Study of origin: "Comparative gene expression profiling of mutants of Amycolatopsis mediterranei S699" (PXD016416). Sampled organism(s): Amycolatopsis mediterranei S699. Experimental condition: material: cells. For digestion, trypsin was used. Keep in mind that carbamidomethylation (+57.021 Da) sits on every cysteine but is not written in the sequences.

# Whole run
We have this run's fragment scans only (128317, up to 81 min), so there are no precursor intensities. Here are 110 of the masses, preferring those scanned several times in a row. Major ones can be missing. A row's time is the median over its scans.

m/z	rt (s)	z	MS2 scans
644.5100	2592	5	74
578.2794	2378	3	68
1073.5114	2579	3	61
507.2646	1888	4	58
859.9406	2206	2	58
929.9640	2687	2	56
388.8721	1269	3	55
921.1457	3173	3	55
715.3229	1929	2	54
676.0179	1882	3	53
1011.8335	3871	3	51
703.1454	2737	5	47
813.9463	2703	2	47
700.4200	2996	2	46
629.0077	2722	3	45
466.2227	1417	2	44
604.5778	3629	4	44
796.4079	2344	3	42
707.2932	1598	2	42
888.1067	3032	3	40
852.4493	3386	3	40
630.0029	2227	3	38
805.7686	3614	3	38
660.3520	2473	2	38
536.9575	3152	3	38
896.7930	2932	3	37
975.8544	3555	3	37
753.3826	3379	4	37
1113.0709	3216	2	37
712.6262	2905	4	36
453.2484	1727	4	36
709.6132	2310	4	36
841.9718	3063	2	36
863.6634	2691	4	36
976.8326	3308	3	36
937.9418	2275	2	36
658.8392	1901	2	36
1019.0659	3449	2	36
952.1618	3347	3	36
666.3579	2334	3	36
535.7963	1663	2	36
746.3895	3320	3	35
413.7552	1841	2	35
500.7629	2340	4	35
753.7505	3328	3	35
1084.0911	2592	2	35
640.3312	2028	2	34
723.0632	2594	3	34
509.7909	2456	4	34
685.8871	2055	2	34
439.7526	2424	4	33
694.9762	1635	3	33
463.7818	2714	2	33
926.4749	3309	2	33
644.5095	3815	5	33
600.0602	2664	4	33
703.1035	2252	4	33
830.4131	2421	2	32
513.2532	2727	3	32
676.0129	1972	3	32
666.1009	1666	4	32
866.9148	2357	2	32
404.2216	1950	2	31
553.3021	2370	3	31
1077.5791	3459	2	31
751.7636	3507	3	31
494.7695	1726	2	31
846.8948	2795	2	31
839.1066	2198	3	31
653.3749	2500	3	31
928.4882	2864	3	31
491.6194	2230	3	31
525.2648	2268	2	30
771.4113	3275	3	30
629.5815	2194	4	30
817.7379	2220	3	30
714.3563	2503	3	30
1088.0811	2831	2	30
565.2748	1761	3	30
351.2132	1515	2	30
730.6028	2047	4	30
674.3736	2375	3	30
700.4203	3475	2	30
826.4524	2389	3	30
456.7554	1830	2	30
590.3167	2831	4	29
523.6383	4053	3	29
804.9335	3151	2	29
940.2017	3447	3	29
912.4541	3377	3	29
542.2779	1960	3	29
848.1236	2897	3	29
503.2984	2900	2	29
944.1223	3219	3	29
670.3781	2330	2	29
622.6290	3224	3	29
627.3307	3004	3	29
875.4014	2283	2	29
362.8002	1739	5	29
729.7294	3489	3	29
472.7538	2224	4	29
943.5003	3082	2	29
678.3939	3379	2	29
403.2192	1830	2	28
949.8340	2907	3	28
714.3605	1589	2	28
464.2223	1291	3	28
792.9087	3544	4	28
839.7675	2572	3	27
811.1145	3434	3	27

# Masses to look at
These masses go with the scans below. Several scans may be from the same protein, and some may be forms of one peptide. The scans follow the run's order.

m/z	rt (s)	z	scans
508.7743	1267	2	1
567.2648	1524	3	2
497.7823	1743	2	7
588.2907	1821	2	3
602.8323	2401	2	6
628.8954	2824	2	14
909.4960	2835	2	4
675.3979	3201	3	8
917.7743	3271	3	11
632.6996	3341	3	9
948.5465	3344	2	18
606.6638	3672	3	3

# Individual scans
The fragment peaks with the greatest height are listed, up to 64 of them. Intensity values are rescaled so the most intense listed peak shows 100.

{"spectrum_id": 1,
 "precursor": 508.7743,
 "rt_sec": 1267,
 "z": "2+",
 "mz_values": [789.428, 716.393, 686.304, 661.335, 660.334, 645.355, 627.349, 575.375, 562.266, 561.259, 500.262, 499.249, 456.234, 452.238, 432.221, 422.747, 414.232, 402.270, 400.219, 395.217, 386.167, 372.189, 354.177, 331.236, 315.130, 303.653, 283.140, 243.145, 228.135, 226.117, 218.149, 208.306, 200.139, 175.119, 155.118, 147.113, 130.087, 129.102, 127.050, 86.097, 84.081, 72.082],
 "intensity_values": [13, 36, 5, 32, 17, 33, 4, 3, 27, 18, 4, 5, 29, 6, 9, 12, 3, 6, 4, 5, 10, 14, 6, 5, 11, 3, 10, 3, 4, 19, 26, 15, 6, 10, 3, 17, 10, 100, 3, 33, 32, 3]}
Matched peaks: 129.102 -> y1-18 | 716.393 -> y8 | 86.097 -> imm L/I | 645.355 -> y7 | 84.081 -> imm K-17 | 218.149 -> y2 | 147.113 -> y1 | 372.189 -> b4 | 422.747 -> y9^2 | 315.130 -> internal AGAD | 130.087 -> y1-17 | 283.140 -> b3-18 | 402.270 -> y4 | 200.139 -> y2-18 | 354.177 -> b4-18 | 686.304 -> b8 | 331.236 -> y3 | 500.262 -> prec-17^2 | 627.349 -> y7-18 | 414.232 -> y9-17^2
Best match: GDKAGADAIAK, probability 99%
Source protein: Sugar ABC transporter periplasmic protein (RAM_13120, A0A9R0U7X1)

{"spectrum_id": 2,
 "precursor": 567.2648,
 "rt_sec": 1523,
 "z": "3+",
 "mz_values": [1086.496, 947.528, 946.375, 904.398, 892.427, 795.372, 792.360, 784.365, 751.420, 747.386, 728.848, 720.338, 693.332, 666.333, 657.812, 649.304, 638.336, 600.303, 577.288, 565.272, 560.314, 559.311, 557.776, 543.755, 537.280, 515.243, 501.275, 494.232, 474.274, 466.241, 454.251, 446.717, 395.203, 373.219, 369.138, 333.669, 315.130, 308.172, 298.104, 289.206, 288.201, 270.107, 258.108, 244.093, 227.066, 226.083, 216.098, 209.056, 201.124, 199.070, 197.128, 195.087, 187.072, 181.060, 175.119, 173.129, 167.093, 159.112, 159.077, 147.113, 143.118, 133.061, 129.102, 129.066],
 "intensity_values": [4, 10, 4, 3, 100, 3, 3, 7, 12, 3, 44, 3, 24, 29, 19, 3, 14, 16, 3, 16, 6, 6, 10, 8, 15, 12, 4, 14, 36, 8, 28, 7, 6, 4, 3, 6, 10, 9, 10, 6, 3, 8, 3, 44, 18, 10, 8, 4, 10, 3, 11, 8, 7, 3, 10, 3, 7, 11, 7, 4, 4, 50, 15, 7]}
Matched peaks: 892.427 -> y8 | 244.093 -> b2 | 728.848 -> y14^2 | 666.333 -> y6 | 454.251 -> y4 | 693.332 -> y13^2 | 657.812 -> y12^2 | 227.066 -> b2-17 | 600.303 -> y11^2 | 515.243 -> y9^2 | 315.130 -> b3 | 298.104 -> b3-17 | 175.119 -> y1 | 226.083 -> b2-18 | 308.172 -> internal LGH | 543.755 -> y10^2 | 195.087 -> internal GH | 216.098 -> a2 | 446.717 -> y8^2 | 784.365 -> y15-17^2 | 167.093 -> internal GH-28 | 187.072 -> internal AD | 159.077 -> internal AD-28 | 333.669 -> y6^2 | 1086.496 -> y10 | 369.138 -> b4-17 | 795.372 -> y7 | 258.108 -> internal AAD | 649.304 -> y6-17 | 720.338 -> y14-17^2
Best match: DQAADLGHPEPDHAAR, probability 99%
Source protein: TetR family transcriptional regulator (RAM_16565, A0A9R0U8M3)

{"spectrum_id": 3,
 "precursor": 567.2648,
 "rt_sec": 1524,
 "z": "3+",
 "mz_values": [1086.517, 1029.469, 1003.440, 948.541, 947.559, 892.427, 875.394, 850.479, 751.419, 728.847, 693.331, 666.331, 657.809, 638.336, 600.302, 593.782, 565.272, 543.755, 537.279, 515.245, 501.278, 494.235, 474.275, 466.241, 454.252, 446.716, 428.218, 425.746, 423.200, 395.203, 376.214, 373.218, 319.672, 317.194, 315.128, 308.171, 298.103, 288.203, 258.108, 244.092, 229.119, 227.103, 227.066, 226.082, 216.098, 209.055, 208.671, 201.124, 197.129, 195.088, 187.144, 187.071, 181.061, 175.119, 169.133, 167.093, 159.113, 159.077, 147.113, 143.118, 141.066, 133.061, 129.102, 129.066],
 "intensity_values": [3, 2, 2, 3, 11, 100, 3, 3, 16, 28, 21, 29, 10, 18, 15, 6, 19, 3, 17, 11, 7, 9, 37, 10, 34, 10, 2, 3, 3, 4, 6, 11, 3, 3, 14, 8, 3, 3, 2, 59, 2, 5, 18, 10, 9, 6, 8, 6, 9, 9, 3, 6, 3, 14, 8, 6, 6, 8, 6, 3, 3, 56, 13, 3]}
Same precursor as scan 2 and at about the same time. Shared peaks include that scan's y8^2, y9^2, y10, y10^2, y11^2, y12^2, y13^2 and y14^2.
Matched peaks: 892.427 -> y8 | 244.092 -> b2 | 454.252 -> y4 | 666.331 -> y6 | 728.847 -> y14^2 | 693.331 -> y13^2 | 227.066 -> b2-17 | 600.302 -> y11^2 | 175.119 -> y1 | 315.128 -> b3 | 515.245 -> y9^2 | 657.809 -> y12^2 | 226.082 -> b2-18 | 446.716 -> y8^2 | 195.088 -> internal GH | 216.098 -> a2 | 308.171 -> internal LGH | 159.077 -> internal AD-28 | 167.093 -> internal GH-28 | 201.124 -> internal DL-28 | 187.071 -> internal AD | 227.103 -> internal PE | 298.103 -> b3-17 | 875.394 -> y8-17 | 543.755 -> y10^2 | 1086.517 -> y10 | 423.200 -> internal DLGH | 317.194 -> y3 | 1029.469 -> y9 | 258.108 -> internal AAD | 229.119 -> internal DL
Best match: DQAADLGHPEPDHAAR, probability 99%
Source protein: TetR family transcriptional regulator (RAM_16565, A0A9R0U8M3)

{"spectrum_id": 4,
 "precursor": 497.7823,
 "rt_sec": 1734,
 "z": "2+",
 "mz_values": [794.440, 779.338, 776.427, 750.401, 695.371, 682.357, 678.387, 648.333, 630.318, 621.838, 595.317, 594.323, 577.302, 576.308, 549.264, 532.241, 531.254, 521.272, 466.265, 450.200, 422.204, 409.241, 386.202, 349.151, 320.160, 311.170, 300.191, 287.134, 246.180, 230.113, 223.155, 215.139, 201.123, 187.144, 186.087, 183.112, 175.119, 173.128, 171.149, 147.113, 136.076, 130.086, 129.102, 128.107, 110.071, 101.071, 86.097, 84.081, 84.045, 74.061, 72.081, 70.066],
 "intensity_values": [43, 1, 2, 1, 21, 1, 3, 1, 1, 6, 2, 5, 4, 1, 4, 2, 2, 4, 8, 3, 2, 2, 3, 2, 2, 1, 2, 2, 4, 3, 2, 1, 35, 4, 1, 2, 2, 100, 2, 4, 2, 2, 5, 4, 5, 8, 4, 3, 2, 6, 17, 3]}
Matched peaks: 173.128 -> a2 | 794.440 -> y7 | 201.123 -> b2 | 695.371 -> y6 | 72.081 -> imm V | 101.071 -> imm Q | 466.265 -> y4 | 74.061 -> a1 | 594.323 -> y5 | 129.102 -> y1-18 | 147.113 -> y1 | 577.302 -> y5-17 | 246.180 -> y2 | 450.200 -> internal TQGY | 230.113 -> internal TQ | 84.081 -> imm K-17 | 386.202 -> internal VTQG | 409.241 -> y3 | 776.427 -> y7-18 | 287.134 -> internal TQG | 84.045 -> imm Q-17 | 320.160 -> internal GYV | 183.112 -> b2-18 | 300.191 -> b3 | 130.086 -> y1-17 | 349.151 -> internal QGY | 136.076 -> imm Y | 186.087 -> internal QG
Best match: TVVTQGYVK, probability 99%
Source protein: Sugar ABC transporter periplasmic protein (RAM_13120, A0A9R0U7X1)

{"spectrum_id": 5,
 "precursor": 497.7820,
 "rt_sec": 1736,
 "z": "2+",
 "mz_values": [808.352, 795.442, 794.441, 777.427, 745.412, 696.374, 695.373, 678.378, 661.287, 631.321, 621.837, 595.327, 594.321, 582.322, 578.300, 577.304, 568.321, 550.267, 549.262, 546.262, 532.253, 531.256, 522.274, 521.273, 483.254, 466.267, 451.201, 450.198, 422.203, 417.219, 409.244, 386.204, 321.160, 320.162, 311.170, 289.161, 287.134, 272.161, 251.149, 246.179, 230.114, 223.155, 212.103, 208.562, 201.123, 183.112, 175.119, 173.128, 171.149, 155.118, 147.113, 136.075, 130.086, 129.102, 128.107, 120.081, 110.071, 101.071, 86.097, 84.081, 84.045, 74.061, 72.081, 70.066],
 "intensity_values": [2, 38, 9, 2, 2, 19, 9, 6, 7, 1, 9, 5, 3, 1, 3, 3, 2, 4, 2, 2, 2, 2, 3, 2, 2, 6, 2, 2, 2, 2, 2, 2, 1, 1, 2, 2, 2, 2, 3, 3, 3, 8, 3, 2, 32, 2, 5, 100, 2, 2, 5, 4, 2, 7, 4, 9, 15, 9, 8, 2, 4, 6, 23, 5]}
The same precursor as scan 4 and at about the same time. The peaks in common include scan 4's b2, y1, y2, y3, y4, y5, y6 and y7.
Matched peaks: 173.128 -> a2 | 201.123 -> b2 | 72.081 -> imm V | 101.071 -> imm Q | 794.441 -> y7 | 695.373 -> y6 | 129.102 -> y1-18 | 74.061 -> a1 | 466.267 -> y4 | 147.113 -> y1 | 84.045 -> imm Q-17 | 136.075 -> imm Y | 577.304 -> y5-17 | 230.114 -> internal TQ | 246.179 -> y2 | 594.321 -> y5 | 212.103 -> internal TQ-18 | 386.204 -> internal VTQG | 84.081 -> imm K-17 | 450.198 -> internal TQGY | 409.244 -> y3 | 183.112 -> b2-18 | 287.134 -> internal TQG | 130.086 -> y1-17 | 320.162 -> internal GYV
Best match: TVVTQGYVK, probability 99%
Source protein: Sugar ABC transporter periplasmic protein (RAM_13120, A0A9R0U7X1)

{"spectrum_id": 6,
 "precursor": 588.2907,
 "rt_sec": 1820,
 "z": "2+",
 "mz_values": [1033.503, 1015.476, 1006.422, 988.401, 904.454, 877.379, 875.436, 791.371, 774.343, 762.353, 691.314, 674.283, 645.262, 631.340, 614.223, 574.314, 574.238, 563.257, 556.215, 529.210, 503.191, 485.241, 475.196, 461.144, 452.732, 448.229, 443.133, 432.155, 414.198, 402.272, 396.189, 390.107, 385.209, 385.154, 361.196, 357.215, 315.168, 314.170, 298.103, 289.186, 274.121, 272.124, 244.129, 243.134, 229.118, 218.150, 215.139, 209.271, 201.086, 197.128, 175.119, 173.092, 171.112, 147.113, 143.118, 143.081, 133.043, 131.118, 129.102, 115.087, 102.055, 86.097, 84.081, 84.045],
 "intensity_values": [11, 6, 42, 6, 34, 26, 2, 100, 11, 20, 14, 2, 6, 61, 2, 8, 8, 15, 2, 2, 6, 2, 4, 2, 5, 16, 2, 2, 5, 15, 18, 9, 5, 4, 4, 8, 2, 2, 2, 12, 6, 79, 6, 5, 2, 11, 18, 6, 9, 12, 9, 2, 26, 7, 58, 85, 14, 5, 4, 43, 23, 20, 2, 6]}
Matched peaks: 791.371 -> y8 | 143.081 -> b2 | 272.124 -> b3 | 631.340 -> y7 | 115.087 -> a2 | 904.454 -> y9 | 102.055 -> imm E | 86.097 -> imm L/I | 396.189 -> y8^2 | 215.139 -> internal EI-28 | 402.272 -> y4 | 133.043 -> imm C(cam) | 289.186 -> y3 | 218.150 -> y2 | 774.343 -> y8-17 | 1033.503 -> y10 | 390.107 -> internal CGGD | 201.086 -> internal AE | 574.314 -> y6 | 357.215 -> a4 | 147.113 -> y1 | 84.045 -> imm E-18 | 244.129 -> a3 | 274.121 -> internal IC | 452.732 -> y9^2 | 243.134 -> internal EI | 385.209 -> b4 | 129.102 -> y1-18 | 84.081 -> imm K-17 | 314.170 -> internal AEI | 229.118 -> internal DL | 173.092 -> internal AE-28
Best match: AAEICGGDLAAK, probability 99%
Source protein: Sugar ABC transporter periplasmic protein (RAM_13120, A0A9R0U7X1)
Likely co-fragmented peptide: AVEDAQDSWR, 2+, precursor 588.77. Ions: 171.112 -> b2 | 175.119 -> y1 | 361.196 -> y2 | 448.229 -> y3 | 563.257 -> y4 | 691.314 -> y5 | 762.353 -> y6 | 877.379 -> y7 | 1006.422 -> y8

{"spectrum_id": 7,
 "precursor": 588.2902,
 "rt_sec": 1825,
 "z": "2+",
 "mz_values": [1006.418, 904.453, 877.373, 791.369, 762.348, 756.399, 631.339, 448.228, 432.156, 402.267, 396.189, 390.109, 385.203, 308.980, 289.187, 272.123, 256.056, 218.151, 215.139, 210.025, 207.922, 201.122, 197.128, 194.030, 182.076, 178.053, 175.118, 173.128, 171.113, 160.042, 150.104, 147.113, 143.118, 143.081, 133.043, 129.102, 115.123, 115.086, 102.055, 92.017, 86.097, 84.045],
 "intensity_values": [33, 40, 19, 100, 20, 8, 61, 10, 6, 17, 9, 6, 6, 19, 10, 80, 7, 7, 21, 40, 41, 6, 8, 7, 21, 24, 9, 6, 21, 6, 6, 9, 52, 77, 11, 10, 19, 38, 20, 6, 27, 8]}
Same precursor as scan 6 and at about the same time. Shared peaks include that scan's y1, y2, y3, y4, y7, y8, y8^2 and y9.
Matched peaks: 791.369 -> y8 | 272.123 -> b3 | 143.081 -> b2 | 631.339 -> y7 | 904.453 -> y9 | 115.086 -> a2 | 86.097 -> imm L/I | 102.055 -> imm E | 402.267 -> y4 | 133.043 -> imm C(cam) | 289.187 -> y3 | 129.102 -> y1-18 | 147.113 -> y1 | 396.189 -> y8^2 | 84.045 -> imm E-18 | 218.151 -> y2 | 390.109 -> internal CGGD | 201.122 -> y2-17 | 385.203 -> b4
Best match: AAEICGGDLAAK, probability 99%
Source protein: Sugar ABC transporter periplasmic protein (RAM_13120, A0A9R0U7X1)
Likely co-fragmented peptide: AVEDAQDSWR, 2+, precursor 588.77. Ions: 171.113 -> b2 | 175.118 -> y1 | 448.228 -> y3 | 762.348 -> y6 | 877.373 -> y7 | 1006.418 -> y8

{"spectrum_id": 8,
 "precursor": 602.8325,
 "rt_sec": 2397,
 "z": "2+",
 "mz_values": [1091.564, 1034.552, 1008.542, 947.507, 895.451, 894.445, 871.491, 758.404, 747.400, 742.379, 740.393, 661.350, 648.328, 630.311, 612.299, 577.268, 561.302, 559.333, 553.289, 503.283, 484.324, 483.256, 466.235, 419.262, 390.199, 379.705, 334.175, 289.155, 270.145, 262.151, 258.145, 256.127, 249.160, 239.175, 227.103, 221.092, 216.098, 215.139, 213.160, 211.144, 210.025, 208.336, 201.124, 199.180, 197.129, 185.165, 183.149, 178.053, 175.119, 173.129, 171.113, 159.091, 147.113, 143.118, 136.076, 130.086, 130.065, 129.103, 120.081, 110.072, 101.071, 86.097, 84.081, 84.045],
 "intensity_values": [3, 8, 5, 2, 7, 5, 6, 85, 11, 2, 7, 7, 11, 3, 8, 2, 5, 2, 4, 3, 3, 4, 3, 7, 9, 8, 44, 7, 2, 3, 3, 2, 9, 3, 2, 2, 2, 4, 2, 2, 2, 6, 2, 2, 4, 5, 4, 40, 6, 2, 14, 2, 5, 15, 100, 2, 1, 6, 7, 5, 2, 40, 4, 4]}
Matched peaks: 136.076 -> imm Y | 758.404 -> y7 | 334.175 -> b3 | 86.097 -> imm L/I | 143.118 -> a2 | 171.113 -> b2 | 390.199 -> y3 | 379.705 -> y7^2 | 1034.552 -> y9 | 612.299 -> internal PGTLNE | 661.350 -> y6 | 740.393 -> y7-18 | 129.103 -> y1-18 | 871.491 -> y8 | 147.113 -> y1 | 197.129 -> internal TL-18 | 183.149 -> internal LP-28 | 215.139 -> internal TL | 84.045 -> imm E-18 | 483.256 -> internal PGTLN | 84.081 -> imm K-17 | 503.283 -> y4 | 1091.564 -> y10 | 258.145 -> y2-18 | 221.092 -> internal GY | 130.086 -> y1-17 | 256.127 -> internal PGT | 211.144 -> internal LP
Best match: LGYLPGTLNEK, probability 90% / AVSSLVSAVESR, probability 5%
More than one sequence is compatible with the scan.
Source protein: PhoH-like protein (RAM_33990, A0A9R0P2R5)

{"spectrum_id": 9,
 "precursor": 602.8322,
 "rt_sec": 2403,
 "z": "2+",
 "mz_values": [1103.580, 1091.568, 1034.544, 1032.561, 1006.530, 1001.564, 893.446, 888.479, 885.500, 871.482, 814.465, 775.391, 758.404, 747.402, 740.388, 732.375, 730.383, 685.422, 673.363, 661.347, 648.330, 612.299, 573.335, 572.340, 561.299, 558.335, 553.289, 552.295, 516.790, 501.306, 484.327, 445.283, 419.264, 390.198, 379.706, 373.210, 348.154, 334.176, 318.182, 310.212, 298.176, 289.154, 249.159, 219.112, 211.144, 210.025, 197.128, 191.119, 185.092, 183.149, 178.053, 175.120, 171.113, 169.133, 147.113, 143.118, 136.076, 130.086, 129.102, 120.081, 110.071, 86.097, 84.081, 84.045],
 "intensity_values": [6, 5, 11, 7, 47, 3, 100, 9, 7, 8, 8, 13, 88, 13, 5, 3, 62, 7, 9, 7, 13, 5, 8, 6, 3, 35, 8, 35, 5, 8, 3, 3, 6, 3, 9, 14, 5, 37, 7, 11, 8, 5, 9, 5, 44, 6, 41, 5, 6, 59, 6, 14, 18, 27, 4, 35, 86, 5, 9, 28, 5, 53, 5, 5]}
The same precursor as scan 8 and at about the same time. The peaks in common include scan 8's y1, y3, y6, y7, y7^2, y8, y9 and y10.
Matched peaks: 758.404 -> y7 | 136.076 -> imm Y | 86.097 -> imm L/I | 334.176 -> b3 | 143.118 -> a2 | 171.113 -> b2 | 1034.544 -> y9 | 379.706 -> y7^2 | 129.102 -> y1-18 | 871.482 -> y8 | 661.347 -> y6 | 84.045 -> imm E-18 | 740.388 -> y7-18 | 130.086 -> y1-17 | 84.081 -> imm K-17 | 612.299 -> internal PGTLNE | 1091.568 -> y10 | 147.113 -> y1 | 390.198 -> y3
Best match: LGYLPGTLNEK, probability 90% / AVSSLVSAVESR, probability 5%
More than one sequence is compatible with the scan.
Source protein: PhoH-like protein (RAM_33990, A0A9R0P2R5)
Likely co-fragmented peptide: VPLYGDGLNVR, 2+, precursor 601.83. Ions: 175.120 -> y1 | 197.128 -> b2 | 310.212 -> b3 | 558.335 -> y5 | 673.363 -> y6 | 730.383 -> y7 | 893.446 -> y8 | 1006.530 -> y9 | 1103.580 -> y10

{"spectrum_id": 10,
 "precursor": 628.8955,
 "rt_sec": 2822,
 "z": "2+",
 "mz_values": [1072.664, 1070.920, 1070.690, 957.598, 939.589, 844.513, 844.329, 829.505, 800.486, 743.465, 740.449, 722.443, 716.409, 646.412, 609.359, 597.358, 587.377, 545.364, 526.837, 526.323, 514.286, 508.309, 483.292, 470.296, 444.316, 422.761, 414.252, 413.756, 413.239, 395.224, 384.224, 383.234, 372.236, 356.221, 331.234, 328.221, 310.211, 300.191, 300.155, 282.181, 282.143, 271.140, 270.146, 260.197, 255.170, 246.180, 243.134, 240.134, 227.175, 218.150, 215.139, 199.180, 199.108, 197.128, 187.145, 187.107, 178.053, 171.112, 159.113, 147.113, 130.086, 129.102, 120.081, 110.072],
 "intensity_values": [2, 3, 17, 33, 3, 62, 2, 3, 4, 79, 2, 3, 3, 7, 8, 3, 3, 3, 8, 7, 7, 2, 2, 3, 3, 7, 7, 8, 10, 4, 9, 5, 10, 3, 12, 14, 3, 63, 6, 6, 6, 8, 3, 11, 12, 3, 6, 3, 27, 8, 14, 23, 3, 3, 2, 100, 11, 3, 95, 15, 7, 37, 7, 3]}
Matched peaks: 187.107 -> b2 | 159.113 -> a2 | 743.465 -> y7 | 300.191 -> b3 | 844.513 -> y8 | 129.102 -> y1-18 | 957.598 -> y9 | 227.175 -> internal LL | 199.180 -> internal LL-28 | 1070.690 -> y10 | 147.113 -> y1 | 215.139 -> internal LT | 328.221 -> internal LLT | 331.234 -> y3 | 372.236 -> y7^2 | 413.239 -> internal LTPT | 218.150 -> y2 | 413.756 -> y8-18^2 | 526.837 -> y10-18^2 | 130.086 -> y1-17 | 526.323 -> internal PTTIL | 422.761 -> y8^2 | 646.412 -> y6 | 282.181 -> b3-18 | 282.143 -> internal TPT-18 | 300.155 -> internal TPT | 197.128 -> internal LT-18 | 939.589 -> y9-18 | 597.358 -> internal PTTILA | 310.211 -> internal LLT-18 | 545.364 -> y5 | 199.108 -> internal TP | 171.112 -> internal TP-28 | 444.316 -> y4 | 470.296 -> y9-18^2 | 187.145 -> internal LT-28
Best match: SVLLTPTTILAK, probability 99%
Source protein: Sugar ABC transporter periplasmic protein (RAM_13120, A0A9R0U7X1)

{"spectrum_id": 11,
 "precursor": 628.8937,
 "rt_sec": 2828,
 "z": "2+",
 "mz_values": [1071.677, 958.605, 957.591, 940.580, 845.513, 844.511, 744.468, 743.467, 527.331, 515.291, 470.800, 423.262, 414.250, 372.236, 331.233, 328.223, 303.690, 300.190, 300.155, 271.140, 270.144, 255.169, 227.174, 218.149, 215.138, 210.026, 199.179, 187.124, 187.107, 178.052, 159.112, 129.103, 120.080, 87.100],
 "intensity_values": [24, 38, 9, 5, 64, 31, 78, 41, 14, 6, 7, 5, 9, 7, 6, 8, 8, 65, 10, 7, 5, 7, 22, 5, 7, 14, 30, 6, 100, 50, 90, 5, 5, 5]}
Same precursor as scan 10 and at about the same time. The peaks in common include scan 10's b2, b3, y2, y3, y7, y7^2, y8 and y9.
Matched peaks: 187.107 -> b2 | 159.112 -> a2 | 300.190 -> b3 | 743.467 -> y7 | 844.511 -> y8 | 199.179 -> internal LL-28 | 227.174 -> internal LL | 527.331 -> y10-17^2 | 300.155 -> internal TPT | 957.591 -> y9 | 414.250 -> y8-17^2 | 328.223 -> internal LLT | 215.138 -> internal LT | 372.236 -> y7^2 | 331.233 -> y3 | 129.103 -> y1-18 | 218.149 -> y2
Best match: SVLLTPTTILAK, probability 99%
Source protein: Sugar ABC transporter periplasmic protein (RAM_13120, A0A9R0U7X1)

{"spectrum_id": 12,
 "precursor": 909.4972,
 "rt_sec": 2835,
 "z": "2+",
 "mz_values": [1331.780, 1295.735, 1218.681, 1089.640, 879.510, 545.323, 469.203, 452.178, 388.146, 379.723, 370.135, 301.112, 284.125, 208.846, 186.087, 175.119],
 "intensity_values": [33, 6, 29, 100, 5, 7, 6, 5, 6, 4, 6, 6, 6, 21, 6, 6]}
Matched peaks: 1089.640 -> y10 | 1331.780 -> y12 | 1218.681 -> y11 | 545.323 -> y10^2 | 370.135 -> b4-18 | 175.119 -> y1 | 388.146 -> b4 | 469.203 -> b5-18 | 186.087 -> b2 | 301.112 -> b3 | 879.510 -> y8
Best match: GQDSVLEPLFSAGTLKR, probability 90%
Source protein: Sugar ABC transporter periplasmic protein (RAM_13120, A0A9R0U7X1)

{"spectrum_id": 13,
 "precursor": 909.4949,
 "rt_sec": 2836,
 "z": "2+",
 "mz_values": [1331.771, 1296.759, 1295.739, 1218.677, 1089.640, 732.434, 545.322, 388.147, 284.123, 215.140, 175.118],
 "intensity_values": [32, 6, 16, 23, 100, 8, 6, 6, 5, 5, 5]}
The same precursor as scan 12 and at about the same time. The peaks in common include scan 12's b4, y1, y10, y10^2, y11 and y12.
Matched peaks: 1089.640 -> y10 | 1331.771 -> y12 | 1218.677 -> y11 | 732.434 -> y7 | 545.322 -> y10^2 | 388.147 -> b4 | 175.118 -> y1 | 215.140 -> internal TL
Best match: GQDSVLEPLFSAGTLKR, probability 90%
Source protein: Sugar ABC transporter periplasmic protein (RAM_13120, A0A9R0U7X1)

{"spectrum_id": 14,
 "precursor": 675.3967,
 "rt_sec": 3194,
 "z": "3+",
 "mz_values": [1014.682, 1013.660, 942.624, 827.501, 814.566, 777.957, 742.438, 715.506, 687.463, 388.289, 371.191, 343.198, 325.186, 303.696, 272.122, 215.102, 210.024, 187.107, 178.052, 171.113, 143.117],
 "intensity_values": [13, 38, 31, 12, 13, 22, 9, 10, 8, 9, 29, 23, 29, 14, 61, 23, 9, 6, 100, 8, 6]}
Matched peaks: 272.122 -> b3 | 1013.660 -> y10 | 942.624 -> y9 | 371.191 -> b4 | 215.102 -> b2 | 777.957 -> y16^2 | 814.566 -> y7 | 827.501 -> y17^2 | 715.506 -> y6 | 388.289 -> y3 | 742.438 -> y15^2 | 171.113 -> internal VA | 143.117 -> internal VA-28 | 187.107 -> a2
Best match: VDGVVAANDGLAGAVITILKK, probability 99%
Source protein: Sugar ABC transporter periplasmic protein (RAM_13120, A0A9R0U7X1)

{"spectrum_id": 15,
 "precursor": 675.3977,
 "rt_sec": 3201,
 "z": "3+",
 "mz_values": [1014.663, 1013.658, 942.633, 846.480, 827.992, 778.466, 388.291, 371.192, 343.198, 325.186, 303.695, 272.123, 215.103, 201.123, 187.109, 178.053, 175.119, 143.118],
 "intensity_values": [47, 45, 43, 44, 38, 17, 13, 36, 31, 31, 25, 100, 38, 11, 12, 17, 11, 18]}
The same precursor as scan 14 and at about the same time. The peaks in common include that scan's b2, b3, b4, y3 and y9.
Matched peaks: 272.123 -> b3 | 942.633 -> y9 | 215.103 -> b2 | 371.192 -> b4 | 343.198 -> a4 | 388.291 -> y3 | 187.109 -> a2
Best match: VDGVVAANDGLAGAVITILKK, probability 90%
Source protein: Sugar ABC transporter periplasmic protein (RAM_13120, A0A9R0U7X1)

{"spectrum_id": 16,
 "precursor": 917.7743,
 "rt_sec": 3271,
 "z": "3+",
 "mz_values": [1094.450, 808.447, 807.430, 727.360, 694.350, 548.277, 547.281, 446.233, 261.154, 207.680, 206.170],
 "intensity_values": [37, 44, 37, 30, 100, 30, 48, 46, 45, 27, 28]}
Matched peaks: 694.350 -> y7 | 547.281 -> y6 | 446.233 -> y5 | 261.154 -> y3 | 807.430 -> y8 | 1094.450 -> b9-17
Best match: QPINDWDNQLGGTTFEQIFTANGGK, probability 60%
Source protein: Sugar ABC transporter periplasmic protein (RAM_13120, A0A9R0U7X1), if the peptide is right

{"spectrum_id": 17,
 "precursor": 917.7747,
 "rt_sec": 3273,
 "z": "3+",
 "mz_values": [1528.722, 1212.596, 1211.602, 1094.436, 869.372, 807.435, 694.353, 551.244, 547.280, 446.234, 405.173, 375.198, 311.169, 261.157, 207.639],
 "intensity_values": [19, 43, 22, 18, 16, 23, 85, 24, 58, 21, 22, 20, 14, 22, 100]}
Matched peaks: 694.353 -> y7 | 547.280 -> y6 | 551.244 -> b5-17 | 807.435 -> y8 | 1211.602 -> y11 | 261.157 -> y3 | 405.173 -> internal FEQ | 446.234 -> y5 | 375.198 -> y4 | 1094.436 -> b9-17 | 869.372 -> b7
Best match: QPINDWDNQLGGTTFEQIFTANGGK, probability 90%
Source protein: Sugar ABC transporter periplasmic protein (RAM_13120, A0A9R0U7X1)

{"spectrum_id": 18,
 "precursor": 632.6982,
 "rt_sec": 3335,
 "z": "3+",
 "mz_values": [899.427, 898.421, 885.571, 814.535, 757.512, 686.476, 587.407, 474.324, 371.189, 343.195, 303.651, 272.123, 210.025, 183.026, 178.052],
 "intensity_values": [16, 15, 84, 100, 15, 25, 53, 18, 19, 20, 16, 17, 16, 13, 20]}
Compared with scan 14, the neutral mass is about 128.10 Da lighter. The peaks in common include scan 14's b3 and b4. Shifted by that mass: scan 14's y6 to 587.407 (y5 here), y7 to 686.476 (y6 here), y9 to 814.535 (y8 here), y10 to 885.571 (y9 here).
Matched peaks: 814.535 -> y8 | 885.571 -> y9 | 587.407 -> y5 | 686.476 -> y6 | 343.195 -> a4 | 371.189 -> b4 | 474.324 -> y4 | 272.123 -> b3 | 899.427 -> b10 iso1 | 757.512 -> y7 | 898.421 -> b10
Best match: VDGVVAANDGLAGAVITILK, probability 90%
Source protein: Sugar ABC transporter periplasmic protein (RAM_13120, A0A9R0U7X1)

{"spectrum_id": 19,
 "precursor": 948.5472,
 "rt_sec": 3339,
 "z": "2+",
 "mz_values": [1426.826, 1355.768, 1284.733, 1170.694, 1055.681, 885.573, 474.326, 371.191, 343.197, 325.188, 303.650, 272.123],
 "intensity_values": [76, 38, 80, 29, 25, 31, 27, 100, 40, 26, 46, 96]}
The same neutral mass as scan 18, at another charge and at about the same time. Shared peaks include that scan's b3, b4, y4 and y9.
Matched peaks: 371.191 -> b4 | 272.123 -> b3 | 1284.733 -> y13 | 1426.826 -> y15 | 343.197 -> a4 | 1355.768 -> y14 | 885.573 -> y9 | 1170.694 -> y12 | 474.326 -> y4 | 1055.681 -> y11
Best match: VDGVVAANDGLAGAVITILK, probability 90%
Source protein: Sugar ABC transporter periplasmic protein (RAM_13120, A0A9R0U7X1)

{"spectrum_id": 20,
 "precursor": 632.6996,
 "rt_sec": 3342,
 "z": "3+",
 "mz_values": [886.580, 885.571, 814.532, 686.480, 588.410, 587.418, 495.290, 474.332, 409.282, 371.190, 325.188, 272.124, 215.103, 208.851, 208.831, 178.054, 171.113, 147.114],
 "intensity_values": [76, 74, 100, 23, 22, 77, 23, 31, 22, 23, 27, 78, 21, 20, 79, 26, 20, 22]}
Same neutral mass as scan 19, in a different charge state and at about the same time. The peaks in common include that scan's b3, b4, y4 and y9.
Matched peaks: 814.532 -> y8 | 272.124 -> b3 | 587.418 -> y5 | 886.580 -> y9 iso1 | 885.571 -> y9 | 474.332 -> y4 | 371.190 -> b4 | 686.480 -> y6 | 147.114 -> y1 | 215.103 -> b2 | 171.113 -> internal VA
Best match: VDGVVAANDGLAGAVITILK, probability 90%
Source protein: Sugar ABC transporter periplasmic protein (RAM_13120, A0A9R0U7X1)

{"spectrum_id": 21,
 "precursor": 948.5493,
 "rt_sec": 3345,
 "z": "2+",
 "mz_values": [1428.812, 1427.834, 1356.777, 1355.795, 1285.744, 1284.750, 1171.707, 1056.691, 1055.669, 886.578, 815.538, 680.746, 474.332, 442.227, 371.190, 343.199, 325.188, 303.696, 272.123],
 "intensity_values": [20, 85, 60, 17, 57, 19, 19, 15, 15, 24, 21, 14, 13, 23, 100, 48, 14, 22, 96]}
Same precursor as scan 19 and at about the same time. Shared peaks include scan 19's b3, b4, y4, y11, y13 and y14.
Matched peaks: 371.190 -> b4 | 272.123 -> b3 | 343.199 -> a4 | 1284.750 -> y13 | 1355.795 -> y14 | 1055.669 -> y11 | 474.332 -> y4
Best match: VDGVVAANDGLAGAVITILK, probability 90%
Source protein: Sugar ABC transporter periplasmic protein (RAM_13120, A0A9R0U7X1)

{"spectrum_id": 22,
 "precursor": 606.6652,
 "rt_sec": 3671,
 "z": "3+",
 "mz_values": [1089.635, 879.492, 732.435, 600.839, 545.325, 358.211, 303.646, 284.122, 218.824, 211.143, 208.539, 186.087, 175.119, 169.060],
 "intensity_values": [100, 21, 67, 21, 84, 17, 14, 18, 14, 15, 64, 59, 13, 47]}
Same neutral mass as scan 13, at another charge, but 14 min later. The peaks in common include scan 13's y1, y7, y10 and y10^2.
Matched peaks: 1089.635 -> y10 | 545.325 -> y10^2 | 732.435 -> y7 | 186.087 -> b2 | 169.060 -> b2-17 | 879.492 -> y8 | 600.839 -> y11-18^2 | 358.211 -> y7-17^2 | 211.143 -> internal PL | 175.119 -> y1
Best match: GQDSVLEPLFSAGTLKR, probability 90%
Source protein: Sugar ABC transporter periplasmic protein (RAM_13120, A0A9R0U7X1)

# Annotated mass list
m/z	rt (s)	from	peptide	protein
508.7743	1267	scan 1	GDKAGADAIAK	Sugar ABC transporter periplasmic protein (A0A9R0U7X1)
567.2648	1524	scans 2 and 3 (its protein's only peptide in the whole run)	DQAADLGHPEPDHAAR	TetR family transcriptional regulator (A0A9R0U8M3) (rests on one peptide)
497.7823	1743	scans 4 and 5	TVVTQGYVK	Sugar ABC transporter periplasmic protein (A0A9R0U7X1)
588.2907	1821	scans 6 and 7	AAEICGGDLAAK	Sugar ABC transporter periplasmic protein (A0A9R0U7X1)
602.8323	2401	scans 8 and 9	LGYLPGTLNEK	PhoH-like protein (A0A9R0P2R5)
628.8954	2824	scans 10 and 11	SVLLTPTTILAK	Sugar ABC transporter periplasmic protein (A0A9R0U7X1)
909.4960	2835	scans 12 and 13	GQDSVLEPLFSAGTLKR	Sugar ABC transporter periplasmic protein (A0A9R0U7X1)
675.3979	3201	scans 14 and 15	VDGVVAANDGLAGAVITILKK	Sugar ABC transporter periplasmic protein (A0A9R0U7X1)
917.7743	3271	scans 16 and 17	QPINDWDNQLGGTTFEQIFTANGGK	Sugar ABC transporter periplasmic protein (A0A9R0U7X1)
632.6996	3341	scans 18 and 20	VDGVVAANDGLAGAVITILK	Sugar ABC transporter periplasmic protein (A0A9R0U7X1)
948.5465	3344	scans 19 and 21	VDGVVAANDGLAGAVITILK	Sugar ABC transporter periplasmic protein (A0A9R0U7X1)
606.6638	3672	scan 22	GQDSVLEPLFSAGTLKR	Sugar ABC transporter periplasmic protein (A0A9R0U7X1)

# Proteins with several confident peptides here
- Scans 1, 4, 5, 6, 7, 10, 11, 12, 13, 14, 15, 17, 18, 19, 20, 21 and 22: 8 peptides of Sugar ABC transporter periplasmic protein (RAM_13120, A0A9R0U7X1). These scans cover residues 196-212, 216-261, 313-323, 337-348 and 352-372 of its 379 residues. Scan 16 may belong here too.